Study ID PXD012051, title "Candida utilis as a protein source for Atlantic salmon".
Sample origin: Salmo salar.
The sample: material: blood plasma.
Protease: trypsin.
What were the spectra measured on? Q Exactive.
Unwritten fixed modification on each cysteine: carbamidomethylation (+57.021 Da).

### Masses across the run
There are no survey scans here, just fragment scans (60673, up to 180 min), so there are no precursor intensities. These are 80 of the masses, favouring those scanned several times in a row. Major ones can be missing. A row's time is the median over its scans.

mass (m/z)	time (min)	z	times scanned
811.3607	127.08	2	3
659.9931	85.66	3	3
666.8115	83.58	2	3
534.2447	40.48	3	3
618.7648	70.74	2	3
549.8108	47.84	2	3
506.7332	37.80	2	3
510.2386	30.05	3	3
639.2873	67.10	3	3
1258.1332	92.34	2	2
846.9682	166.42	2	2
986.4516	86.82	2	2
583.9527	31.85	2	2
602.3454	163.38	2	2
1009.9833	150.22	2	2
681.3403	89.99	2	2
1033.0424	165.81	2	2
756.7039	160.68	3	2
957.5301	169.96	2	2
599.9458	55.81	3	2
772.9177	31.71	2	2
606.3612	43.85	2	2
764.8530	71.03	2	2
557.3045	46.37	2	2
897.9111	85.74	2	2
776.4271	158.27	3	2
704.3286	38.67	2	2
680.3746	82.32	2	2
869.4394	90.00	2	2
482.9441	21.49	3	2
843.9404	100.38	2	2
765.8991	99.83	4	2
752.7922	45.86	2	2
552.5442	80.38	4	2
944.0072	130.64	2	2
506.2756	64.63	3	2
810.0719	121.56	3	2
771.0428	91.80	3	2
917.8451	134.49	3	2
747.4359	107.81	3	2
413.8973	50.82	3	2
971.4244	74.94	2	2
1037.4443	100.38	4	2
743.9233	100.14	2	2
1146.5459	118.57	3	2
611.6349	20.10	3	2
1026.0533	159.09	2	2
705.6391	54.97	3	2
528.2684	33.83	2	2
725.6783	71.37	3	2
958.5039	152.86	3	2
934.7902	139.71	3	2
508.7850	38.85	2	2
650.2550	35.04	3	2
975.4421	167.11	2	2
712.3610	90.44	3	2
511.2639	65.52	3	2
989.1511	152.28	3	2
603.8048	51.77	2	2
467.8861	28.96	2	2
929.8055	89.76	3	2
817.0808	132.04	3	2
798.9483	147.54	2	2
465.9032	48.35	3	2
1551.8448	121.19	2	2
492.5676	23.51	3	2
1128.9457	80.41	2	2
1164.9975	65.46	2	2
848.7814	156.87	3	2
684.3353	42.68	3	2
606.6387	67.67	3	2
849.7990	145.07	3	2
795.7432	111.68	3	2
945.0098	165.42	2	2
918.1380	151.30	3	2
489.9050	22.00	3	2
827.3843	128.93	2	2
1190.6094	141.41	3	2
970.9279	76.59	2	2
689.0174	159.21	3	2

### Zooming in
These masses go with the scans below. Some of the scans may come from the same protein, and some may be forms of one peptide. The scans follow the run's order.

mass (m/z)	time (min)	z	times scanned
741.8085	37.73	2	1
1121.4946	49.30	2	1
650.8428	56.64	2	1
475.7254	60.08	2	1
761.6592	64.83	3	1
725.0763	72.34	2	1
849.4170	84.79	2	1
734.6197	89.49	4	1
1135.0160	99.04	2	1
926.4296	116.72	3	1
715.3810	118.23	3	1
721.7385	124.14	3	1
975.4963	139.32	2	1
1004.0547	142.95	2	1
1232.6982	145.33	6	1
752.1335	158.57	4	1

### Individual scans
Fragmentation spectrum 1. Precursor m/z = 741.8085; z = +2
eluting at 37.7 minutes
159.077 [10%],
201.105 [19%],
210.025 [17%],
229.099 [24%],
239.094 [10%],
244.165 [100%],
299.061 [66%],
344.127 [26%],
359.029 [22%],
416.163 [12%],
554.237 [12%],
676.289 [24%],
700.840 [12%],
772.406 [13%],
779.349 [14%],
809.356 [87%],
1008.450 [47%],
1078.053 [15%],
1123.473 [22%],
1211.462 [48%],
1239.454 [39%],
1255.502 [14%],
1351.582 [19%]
Explained peaks: -
Candidate peptides: no reliable match

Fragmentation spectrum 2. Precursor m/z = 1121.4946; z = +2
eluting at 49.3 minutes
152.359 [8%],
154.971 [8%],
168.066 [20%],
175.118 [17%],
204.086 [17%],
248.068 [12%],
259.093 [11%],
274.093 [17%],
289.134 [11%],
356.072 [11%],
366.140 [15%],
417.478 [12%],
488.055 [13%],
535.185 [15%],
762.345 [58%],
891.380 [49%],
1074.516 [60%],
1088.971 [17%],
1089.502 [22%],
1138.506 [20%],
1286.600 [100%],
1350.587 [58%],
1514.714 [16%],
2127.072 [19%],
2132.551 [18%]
Explained peaks: 1074.516: y10-CH4SO, 1350.587: y12, 762.345: b7, 891.380: b8, 1138.506: y10, 175.118: y1, 535.185: b5
Candidate peptides:
#1 SAESCKVEPDAGPCFGM(ox)VQR via the M+1 peak: high
Source protein: Protein AMBP (AMBP, B5XD04)

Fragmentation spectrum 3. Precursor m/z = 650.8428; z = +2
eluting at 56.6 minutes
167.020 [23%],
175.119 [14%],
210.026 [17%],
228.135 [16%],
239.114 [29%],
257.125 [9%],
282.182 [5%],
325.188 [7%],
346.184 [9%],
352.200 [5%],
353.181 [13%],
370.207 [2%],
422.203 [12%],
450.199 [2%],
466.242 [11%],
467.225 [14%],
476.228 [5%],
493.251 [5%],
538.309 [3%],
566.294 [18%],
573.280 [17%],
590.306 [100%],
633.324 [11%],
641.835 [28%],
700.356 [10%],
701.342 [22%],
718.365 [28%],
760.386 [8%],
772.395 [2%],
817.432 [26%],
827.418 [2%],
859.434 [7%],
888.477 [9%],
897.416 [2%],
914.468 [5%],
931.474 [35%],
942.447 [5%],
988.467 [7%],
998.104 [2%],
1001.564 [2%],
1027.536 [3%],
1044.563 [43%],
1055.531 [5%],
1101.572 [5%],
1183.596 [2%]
Explained peaks: 590.306: y5, 1044.563: y9, 931.474: y8, 239.114: b2-H2O, 718.365: y6, 641.835: prec-H2O++, 817.432: y7, 701.342: y6-NH3, 566.294: b5-NH3, 573.280: y5-NH3, 228.135: internal LN, 467.225: b4-NH3, 175.119: y1, 353.181: b3-NH3, 466.242: y8++, 346.184: y3, 257.125: b2, 325.188: internal VQP, 352.200: b3-H2O, 493.251: y4, 476.228: y4-NH3, 1027.536: y9-NH3, 370.207: b3
Candidate peptides:
#1 QQLNVQPFGNR: very high
Source protein: Secreted phosphoprotein 24 (spp2, Q710A1)

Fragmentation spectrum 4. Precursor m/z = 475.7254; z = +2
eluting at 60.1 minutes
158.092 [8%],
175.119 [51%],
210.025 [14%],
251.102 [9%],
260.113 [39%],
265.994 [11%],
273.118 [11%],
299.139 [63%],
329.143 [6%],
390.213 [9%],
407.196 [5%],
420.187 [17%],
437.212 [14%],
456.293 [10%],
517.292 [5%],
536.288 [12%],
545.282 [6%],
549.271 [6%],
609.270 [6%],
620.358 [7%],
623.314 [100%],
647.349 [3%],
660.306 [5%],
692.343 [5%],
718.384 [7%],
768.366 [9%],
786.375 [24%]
Explained peaks: 623.314: y5, 299.139: a2, 175.119: y1, 786.375: y6, 420.187: y3-NH3, 437.212: y3, 536.288: y4, 273.118: y2-NH3, 251.102: internal YS, 768.366: y6-H2O, 158.092: y1-NH3, 660.306: b5
Candidate peptides:
#1 YYSVFDR via the M+1 peak: very high
Source protein: Cathepsin D (CATD, B5X234)

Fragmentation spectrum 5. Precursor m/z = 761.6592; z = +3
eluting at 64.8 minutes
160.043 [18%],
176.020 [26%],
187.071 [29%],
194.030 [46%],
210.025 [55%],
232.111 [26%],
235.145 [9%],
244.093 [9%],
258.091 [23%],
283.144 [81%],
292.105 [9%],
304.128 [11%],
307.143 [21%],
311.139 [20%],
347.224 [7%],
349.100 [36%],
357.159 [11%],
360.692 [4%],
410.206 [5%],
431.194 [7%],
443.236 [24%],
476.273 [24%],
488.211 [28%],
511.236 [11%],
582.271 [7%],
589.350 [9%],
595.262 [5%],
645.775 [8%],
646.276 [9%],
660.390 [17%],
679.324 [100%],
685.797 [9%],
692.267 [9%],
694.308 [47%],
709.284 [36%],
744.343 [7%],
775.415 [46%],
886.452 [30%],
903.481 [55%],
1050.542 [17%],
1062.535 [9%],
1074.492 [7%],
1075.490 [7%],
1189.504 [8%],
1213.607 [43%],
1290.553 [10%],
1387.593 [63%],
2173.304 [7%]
Explained peaks: 679.324: y6, 1387.593: y13, 694.308: y13++, 349.100: internal GMC, 187.071: b2, 488.211: b5-H2O, 307.143: y2, 357.159: internal CVP, 511.236: y4, 1290.553: y12, 685.797: y13-NH3++, 646.276: y12++ M+1, 1189.504: y11, 645.775: y12++, 1075.490: y10 M+1, 582.271: y5, 431.194: b4-H2O, 1074.492: y10, 595.262: y11++
Candidate peptides:
#1 EGYVGMCVPTDNSGHPAGFCK: high
Source protein: Fetuin-B (si:ch211-262h13.5, A0A1S3KKB4)

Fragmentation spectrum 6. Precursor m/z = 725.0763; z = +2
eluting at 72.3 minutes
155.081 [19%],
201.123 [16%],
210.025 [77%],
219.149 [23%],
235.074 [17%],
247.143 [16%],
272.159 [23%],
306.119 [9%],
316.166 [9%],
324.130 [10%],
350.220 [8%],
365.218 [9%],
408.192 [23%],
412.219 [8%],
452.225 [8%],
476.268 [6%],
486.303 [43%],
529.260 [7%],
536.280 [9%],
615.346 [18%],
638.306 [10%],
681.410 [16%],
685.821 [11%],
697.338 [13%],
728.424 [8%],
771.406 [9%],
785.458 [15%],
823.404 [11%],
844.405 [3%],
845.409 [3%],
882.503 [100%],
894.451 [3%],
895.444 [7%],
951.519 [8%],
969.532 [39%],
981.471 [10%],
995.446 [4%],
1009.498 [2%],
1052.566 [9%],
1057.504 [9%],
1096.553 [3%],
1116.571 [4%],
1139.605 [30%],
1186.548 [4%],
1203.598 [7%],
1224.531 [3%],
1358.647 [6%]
Explained peaks: -
Candidate peptides: no reliable match
Some peaks fit a peptide that may have been co-isolated: VFSM(ox)SPGLEPLTR (2+, m/z 725.37): 247.143: b2, 486.303: y4, 615.346: y5, 882.503: y8, 969.532: y9, 1116.571: y10, 1203.598: y11

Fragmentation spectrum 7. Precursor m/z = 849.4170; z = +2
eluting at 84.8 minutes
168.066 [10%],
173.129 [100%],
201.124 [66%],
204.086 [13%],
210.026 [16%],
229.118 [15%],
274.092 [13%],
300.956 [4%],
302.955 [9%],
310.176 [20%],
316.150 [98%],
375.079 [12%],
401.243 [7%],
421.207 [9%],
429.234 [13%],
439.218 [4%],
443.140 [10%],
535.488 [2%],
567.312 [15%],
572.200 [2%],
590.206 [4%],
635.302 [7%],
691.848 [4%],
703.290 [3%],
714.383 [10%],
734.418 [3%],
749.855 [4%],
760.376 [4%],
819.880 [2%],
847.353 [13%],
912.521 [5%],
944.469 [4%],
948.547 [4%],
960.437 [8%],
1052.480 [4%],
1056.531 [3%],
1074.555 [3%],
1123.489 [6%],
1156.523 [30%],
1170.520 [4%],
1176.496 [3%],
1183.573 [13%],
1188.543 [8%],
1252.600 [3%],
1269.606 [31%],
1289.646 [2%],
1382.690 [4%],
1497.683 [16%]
Explained peaks: -
Candidate peptides: not identified

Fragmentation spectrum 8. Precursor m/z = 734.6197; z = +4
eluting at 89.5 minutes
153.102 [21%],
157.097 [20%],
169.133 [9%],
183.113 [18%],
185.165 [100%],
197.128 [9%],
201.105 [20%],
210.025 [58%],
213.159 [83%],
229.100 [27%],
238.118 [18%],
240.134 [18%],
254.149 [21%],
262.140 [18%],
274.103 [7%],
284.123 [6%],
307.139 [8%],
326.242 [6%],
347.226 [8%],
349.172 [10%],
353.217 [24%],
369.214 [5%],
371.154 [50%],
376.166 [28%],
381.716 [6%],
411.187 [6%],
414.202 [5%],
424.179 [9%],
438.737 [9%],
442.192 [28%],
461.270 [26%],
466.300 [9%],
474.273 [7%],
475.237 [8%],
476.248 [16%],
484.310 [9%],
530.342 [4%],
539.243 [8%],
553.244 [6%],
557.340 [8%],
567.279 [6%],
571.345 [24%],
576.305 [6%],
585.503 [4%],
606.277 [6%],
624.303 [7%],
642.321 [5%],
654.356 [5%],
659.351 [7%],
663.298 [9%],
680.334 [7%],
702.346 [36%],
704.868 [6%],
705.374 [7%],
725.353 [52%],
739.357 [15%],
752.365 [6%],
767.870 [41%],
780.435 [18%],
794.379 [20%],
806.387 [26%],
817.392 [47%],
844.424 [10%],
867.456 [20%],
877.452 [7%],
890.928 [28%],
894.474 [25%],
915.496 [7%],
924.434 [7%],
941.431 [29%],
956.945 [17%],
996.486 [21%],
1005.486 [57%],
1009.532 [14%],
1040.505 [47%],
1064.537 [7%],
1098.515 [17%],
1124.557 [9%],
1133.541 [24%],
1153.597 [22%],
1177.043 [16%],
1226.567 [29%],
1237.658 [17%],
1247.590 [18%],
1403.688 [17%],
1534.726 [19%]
Explained peaks: 371.154: internal PSAD, 817.392: y14++, 767.870: y13++, 702.346: y12++, 890.928: y15++, 442.192: internal PSADA, 461.270: y4, 1133.541: y9, 996.486: y8, 867.456: y7, 1534.726: y13, 1247.590: y10, 1403.688: y12, 739.357: y6, 347.226: y3, 539.243: internal PSADAP, 274.103: internal SAD, 624.303: y10++, 567.279: y9++, 284.123: internal DAP, 576.305: y5, 369.214: internal ISAP
Candidate peptides:
#1 VVISAPSADAPM(ox)FVMGVNHEKYDNSLK: high
Source protein: Glyceraldehyde-3-phosphate dehydrogenase (gapdh, Q2A665)

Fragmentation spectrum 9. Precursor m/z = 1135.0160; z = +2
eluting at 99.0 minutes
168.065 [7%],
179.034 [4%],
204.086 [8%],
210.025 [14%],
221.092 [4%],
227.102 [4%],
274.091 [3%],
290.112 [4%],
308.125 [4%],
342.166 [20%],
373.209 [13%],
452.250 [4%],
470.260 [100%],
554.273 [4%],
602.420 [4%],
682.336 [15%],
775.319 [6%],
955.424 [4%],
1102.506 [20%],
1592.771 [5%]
Explained peaks: 470.260: y4, 682.336: y6, 373.209: y3, 452.250: y4-H2O, 290.112: b3-H2O, 221.092: b2, 308.125: b3, 227.102: internal PE
Candidate peptides:
#1 GYSYLYSYDCTLVPDPPEK via the M+2 peak: high
Source protein: Fetuin-B (si:ch211-262h13.5, A0A1S3KKB4)

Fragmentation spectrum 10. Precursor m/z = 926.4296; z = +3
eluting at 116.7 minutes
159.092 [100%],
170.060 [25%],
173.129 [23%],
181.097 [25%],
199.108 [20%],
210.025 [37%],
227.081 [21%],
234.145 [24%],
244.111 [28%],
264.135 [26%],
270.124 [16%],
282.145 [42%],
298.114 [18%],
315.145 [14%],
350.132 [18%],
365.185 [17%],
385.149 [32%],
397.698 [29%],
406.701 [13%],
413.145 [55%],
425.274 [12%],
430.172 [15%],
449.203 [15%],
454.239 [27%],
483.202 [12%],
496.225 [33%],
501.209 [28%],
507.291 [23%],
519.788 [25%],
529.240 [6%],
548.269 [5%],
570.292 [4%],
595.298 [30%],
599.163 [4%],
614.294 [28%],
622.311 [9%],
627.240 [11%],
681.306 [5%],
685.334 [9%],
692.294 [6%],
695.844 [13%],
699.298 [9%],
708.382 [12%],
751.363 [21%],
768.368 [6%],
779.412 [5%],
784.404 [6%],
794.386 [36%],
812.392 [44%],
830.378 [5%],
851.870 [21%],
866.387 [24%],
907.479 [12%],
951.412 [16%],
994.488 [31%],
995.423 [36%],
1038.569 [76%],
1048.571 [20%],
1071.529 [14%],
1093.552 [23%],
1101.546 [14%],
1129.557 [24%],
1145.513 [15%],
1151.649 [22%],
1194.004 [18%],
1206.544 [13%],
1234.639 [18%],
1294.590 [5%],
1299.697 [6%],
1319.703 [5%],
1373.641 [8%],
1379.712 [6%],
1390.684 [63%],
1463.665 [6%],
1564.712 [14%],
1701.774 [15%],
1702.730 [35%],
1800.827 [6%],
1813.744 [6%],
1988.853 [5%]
Explained peaks: 159.092: W immonium, 496.225: y4, 595.298: y5, 244.111: b2, 234.145: y2, 365.185: y3, 449.203: internal VDAY, 430.172: b4, 1701.774: y14, 1564.712: y13, 1071.529: y9, 315.145: b3, 708.382: y6, 1463.665: y12, 529.240: b5, 1800.827: y15, 779.412: y7
Candidate peptides:
#1 WGADVDAYVVHTNYDEYAIVMMSK: high
Source protein: Protein AMBP (AMBP, B5XD04)

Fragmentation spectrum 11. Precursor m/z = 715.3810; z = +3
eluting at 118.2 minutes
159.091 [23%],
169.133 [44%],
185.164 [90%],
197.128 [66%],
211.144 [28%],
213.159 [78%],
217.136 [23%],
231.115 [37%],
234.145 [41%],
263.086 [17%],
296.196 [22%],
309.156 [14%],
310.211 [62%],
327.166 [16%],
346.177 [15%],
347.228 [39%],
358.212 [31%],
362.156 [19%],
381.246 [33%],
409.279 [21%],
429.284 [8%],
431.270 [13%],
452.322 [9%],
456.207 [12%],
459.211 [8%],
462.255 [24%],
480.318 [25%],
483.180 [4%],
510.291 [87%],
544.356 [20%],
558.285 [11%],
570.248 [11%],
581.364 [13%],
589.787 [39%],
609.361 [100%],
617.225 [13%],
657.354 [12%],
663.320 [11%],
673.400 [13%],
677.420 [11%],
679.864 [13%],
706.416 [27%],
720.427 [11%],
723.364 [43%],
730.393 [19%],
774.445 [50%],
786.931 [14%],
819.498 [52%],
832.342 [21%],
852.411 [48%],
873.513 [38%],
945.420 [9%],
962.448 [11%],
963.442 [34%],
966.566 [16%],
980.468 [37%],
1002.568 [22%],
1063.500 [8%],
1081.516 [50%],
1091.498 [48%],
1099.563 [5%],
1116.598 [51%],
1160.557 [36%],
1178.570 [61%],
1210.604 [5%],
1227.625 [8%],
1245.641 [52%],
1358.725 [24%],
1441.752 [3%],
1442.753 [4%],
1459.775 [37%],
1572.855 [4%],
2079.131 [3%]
Explained peaks: 609.361: b6, 185.164: internal VL-CO, 510.291: internal PVLAE, 213.159: internal VL, 197.128: b2, 310.211: internal PVL, 1178.570: y10, 819.498: b8, 1081.516: y9, 852.411: y7, 169.133: a2, 723.364: y6, 234.145: y2, 589.787: y10++, 347.228: y3, 980.468: y8, 1160.557: y10-H2O, 963.442: y8-NH3, 358.212: internal PLF, 211.144: internal PL, 706.416: b7, 480.318: b5, 462.255: y4, 296.196: b3, 409.279: b4, 327.166: internal PTQ, 966.566: b9, 346.177: internal FPT, 309.156: internal PTQ-H2O, 581.364: a6, 456.207: internal PTQE, 570.248: internal PTQEN, 663.320: y11++, 962.448: y8-H2O, 452.322: a5, 1063.500: y9-H2O
Candidate peptides:
#1 VPVLAEPLFPTQENFDLSK: very high
Source protein: Protein AMBP (AMBP, B5XD04)

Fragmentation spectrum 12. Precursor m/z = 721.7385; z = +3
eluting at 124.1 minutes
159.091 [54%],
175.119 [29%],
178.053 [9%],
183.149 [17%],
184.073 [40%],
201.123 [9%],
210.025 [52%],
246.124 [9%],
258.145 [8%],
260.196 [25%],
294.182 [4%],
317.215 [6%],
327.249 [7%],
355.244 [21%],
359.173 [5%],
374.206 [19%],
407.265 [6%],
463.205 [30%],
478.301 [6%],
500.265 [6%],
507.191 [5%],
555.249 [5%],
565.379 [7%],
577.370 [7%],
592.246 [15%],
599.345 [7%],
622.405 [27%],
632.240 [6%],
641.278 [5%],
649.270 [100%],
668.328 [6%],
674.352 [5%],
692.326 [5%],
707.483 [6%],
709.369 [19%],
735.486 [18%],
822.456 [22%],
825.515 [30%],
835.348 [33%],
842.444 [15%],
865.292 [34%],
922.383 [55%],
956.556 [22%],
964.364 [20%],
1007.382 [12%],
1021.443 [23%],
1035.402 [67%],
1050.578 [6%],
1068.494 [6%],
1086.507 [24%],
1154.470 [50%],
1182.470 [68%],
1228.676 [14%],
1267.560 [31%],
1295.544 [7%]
Explained peaks: 622.405: b6, 260.196: y2, 822.456: y7, 355.244: b3, 709.369: y6, 735.486: b7, 1228.676: b11, 327.249: a3, 565.379: b5, 317.215: y3, 1050.578: y9
Candidate peptides:
#1 RVVPLGLNTYDLIMNFGIK: high
Source protein: Secreted phosphoprotein 24 (spp2, Q710A1)

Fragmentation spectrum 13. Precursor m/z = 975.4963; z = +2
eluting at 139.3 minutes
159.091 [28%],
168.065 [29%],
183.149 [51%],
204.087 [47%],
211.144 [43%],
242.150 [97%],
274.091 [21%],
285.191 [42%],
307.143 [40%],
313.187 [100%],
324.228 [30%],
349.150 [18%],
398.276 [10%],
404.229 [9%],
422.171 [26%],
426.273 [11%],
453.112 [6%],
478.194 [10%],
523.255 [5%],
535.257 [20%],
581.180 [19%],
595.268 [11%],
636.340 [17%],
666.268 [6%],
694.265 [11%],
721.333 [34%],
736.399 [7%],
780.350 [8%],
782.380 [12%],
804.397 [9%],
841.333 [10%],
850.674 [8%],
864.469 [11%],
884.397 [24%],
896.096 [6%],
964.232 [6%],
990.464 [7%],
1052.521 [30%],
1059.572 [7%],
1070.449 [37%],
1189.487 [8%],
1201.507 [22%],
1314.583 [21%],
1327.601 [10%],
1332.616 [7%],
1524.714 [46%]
Explained peaks: 313.187: b4, 242.150: b3, 183.149: internal LP-CO, 1524.714: y12, 211.144: internal LP, 285.191: a4, 307.143: y2, 1070.449: y8, 721.333: y5, 324.228: internal LPL, 159.091: W immonium, 422.171: y3, 884.397: y6, 1201.507: y9, 1314.583: y10, 535.257: y4, 426.273: b5, 398.276: a5
Candidate peptides:
#1 AIGALPLLMGEYWIDCK: very high
Source protein: Cathepsin D (CATD, B5X234)

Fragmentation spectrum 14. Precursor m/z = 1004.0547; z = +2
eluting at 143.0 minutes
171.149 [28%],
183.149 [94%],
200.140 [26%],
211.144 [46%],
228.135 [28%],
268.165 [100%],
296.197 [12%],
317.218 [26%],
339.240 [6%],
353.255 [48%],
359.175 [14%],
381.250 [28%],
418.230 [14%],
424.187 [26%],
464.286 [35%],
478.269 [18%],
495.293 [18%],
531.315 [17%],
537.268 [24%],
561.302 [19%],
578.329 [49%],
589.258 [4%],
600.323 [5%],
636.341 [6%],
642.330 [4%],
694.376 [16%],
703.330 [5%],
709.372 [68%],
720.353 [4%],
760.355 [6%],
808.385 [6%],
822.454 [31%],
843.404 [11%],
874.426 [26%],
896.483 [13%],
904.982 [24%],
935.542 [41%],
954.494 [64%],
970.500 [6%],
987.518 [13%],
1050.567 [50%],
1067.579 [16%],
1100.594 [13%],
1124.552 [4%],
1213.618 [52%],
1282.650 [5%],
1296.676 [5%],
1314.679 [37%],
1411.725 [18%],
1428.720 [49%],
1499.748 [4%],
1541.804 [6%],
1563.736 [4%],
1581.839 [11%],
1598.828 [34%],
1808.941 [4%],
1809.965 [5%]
Compared with scan 12, this peptide measures about 156.10 Da lighter. The peaks in common include scan 12's y3, y6, y7 and y9.
Explained peaks: 268.165: internal PLG, 183.149: internal PL-CO, 709.372: y6, 1213.618: y10, 1050.567: y9, 1428.720: y12, 578.329: y5, 211.144: internal PL, 935.542: y8, 1314.679: y11, 464.286: y4, 1598.828: y14, 822.454: y7, 381.250: internal PLGL, 171.149: a2, 228.135: internal LN, 200.140: internal LN-CO, 317.218: y3, 904.982: y16++, 561.302: y5-NH3, 495.293: internal PLGLN, 359.175: internal IMN, 296.197: b3, 1541.804: y13, 1296.676: y11-H2O
Candidate peptides:
#1 VVPLGLNTYDLIMNFGIK: very high
Source protein: Secreted phosphoprotein 24 (spp2, Q710A1)

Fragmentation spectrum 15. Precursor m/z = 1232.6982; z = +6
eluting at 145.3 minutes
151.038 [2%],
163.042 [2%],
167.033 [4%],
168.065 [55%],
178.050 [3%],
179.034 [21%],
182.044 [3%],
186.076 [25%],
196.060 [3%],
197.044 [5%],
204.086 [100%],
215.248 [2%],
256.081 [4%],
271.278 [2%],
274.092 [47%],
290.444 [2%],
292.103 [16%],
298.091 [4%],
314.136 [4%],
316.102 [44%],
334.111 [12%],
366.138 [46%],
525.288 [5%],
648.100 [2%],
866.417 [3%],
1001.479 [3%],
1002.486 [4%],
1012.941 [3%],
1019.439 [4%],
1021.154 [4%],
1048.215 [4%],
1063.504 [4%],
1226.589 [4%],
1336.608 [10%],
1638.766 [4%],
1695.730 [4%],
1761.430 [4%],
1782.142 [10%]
Explained peaks: -
Candidate peptides: unidentified

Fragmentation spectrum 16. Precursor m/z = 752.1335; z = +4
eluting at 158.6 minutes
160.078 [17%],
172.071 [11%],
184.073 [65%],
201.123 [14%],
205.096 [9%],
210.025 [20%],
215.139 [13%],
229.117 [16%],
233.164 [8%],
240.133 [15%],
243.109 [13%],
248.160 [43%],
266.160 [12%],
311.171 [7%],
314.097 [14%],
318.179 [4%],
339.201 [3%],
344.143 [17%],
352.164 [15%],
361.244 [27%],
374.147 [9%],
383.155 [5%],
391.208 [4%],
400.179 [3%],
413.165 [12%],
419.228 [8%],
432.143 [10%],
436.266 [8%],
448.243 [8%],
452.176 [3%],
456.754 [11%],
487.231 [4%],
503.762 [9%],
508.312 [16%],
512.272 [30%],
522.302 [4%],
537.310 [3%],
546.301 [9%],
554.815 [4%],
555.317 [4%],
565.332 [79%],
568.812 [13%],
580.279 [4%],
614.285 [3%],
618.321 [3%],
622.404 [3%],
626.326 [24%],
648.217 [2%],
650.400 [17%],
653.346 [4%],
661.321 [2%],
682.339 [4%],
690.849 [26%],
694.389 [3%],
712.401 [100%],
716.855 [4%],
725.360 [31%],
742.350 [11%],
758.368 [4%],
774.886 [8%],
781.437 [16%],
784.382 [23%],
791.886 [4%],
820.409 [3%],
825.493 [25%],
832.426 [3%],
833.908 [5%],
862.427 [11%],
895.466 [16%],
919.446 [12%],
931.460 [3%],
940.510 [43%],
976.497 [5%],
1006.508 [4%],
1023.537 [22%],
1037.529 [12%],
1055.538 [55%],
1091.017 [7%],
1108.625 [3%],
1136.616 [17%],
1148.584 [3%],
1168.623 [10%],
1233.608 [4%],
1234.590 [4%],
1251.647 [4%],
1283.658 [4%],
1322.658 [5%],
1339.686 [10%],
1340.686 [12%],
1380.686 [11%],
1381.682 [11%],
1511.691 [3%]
Explained peaks: 712.401: y6, 565.332: y5, 1055.538: y9, 940.510: y8, 248.160: y2, 512.272: b9++, 361.244: y3, 626.326: b11++, 1023.537: b9, 1136.616: b10, 650.400: b6, 344.143: internal IDD, 229.117: internal ID, 781.437: b7, 508.312: y4, 352.164: internal FGF, 201.123: internal ID-CO, 243.109: internal NQ, 215.139: internal IT, 568.812: b10++, 1037.529: y9-H2O, 919.446: b24+++, 266.160: b2, 1168.623: y10, 205.096: internal FG, 503.762: b9-NH3++, 374.147: internal MNQ, 436.266: b4, 448.243: b8++, 419.228: internal GFLT, 318.179: internal LFG, 1251.647: b11, 1006.508: b9-NH3, 487.231: internal IMNQ, 694.389: y6-H2O, 622.404: a6, 537.310: b5, 1108.625: a10
Candidate peptides:
#1 KHGITIMNQIDDCVGH(ox)LDDLFGFLTK via the M+2 peak: high
Source protein: Hemoglobin subunit alpha-4 (HBA4, C0H789) (or a close relative)

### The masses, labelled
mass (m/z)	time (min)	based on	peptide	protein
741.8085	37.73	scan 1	unassigned	-
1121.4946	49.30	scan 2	SAESCKVEPDAGPCFGM(ox)VQR via the M+1 peak	AMBP
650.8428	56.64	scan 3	QQLNVQPFGNR	spp2
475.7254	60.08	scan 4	YYSVFDR via the M+1 peak	CATD
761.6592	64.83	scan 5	EGYVGMCVPTDNSGHPAGFCK	si:ch211-262h13.5
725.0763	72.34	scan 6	unassigned	-
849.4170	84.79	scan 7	unassigned	-
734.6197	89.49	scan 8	VVISAPSADAPM(ox)FVMGVNHEKYDNSLK	gapdh
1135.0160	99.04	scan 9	GYSYLYSYDCTLVPDPPEK via the M+2 peak	si:ch211-262h13.5
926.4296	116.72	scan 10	WGADVDAYVVHTNYDEYAIVMMSK	AMBP
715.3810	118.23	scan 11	VPVLAEPLFPTQENFDLSK	AMBP
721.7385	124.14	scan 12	RVVPLGLNTYDLIMNFGIK	spp2
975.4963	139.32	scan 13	AIGALPLLMGEYWIDCK	CATD
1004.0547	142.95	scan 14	VVPLGLNTYDLIMNFGIK	spp2
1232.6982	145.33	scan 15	unassigned	-
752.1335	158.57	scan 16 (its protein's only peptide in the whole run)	KHGITIMNQIDDCVGH(ox)LDDLFGFLTK via the M+2 peak	HBA4 (or a close relative) (rests on one peptide)

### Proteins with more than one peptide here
- Scans 2, 10 and 11: 3 peptides of Protein AMBP (AMBP, B5XD04). These scans cover residues 20-38, 113-136 and 233-252 of its 357 residues.
- Scans 3, 12 and 14: 3 peptides of Secreted phosphoprotein 24 (spp2, Q710A1). These scans cover residues 61-79 and 145-155 of its 196 residues.
- Scans 4 and 13: 2 peptides of Cathepsin D (CATD, B5X234). These scans cover residues 306-322 and 385-391 of its 402 residues.
- Scans 5 and 9: 2 peptides of Fetuin-B (si:ch211-262h13.5, A0A1S3KKB4). These scans cover residues 120-138 and 207-227 of its 398 residues.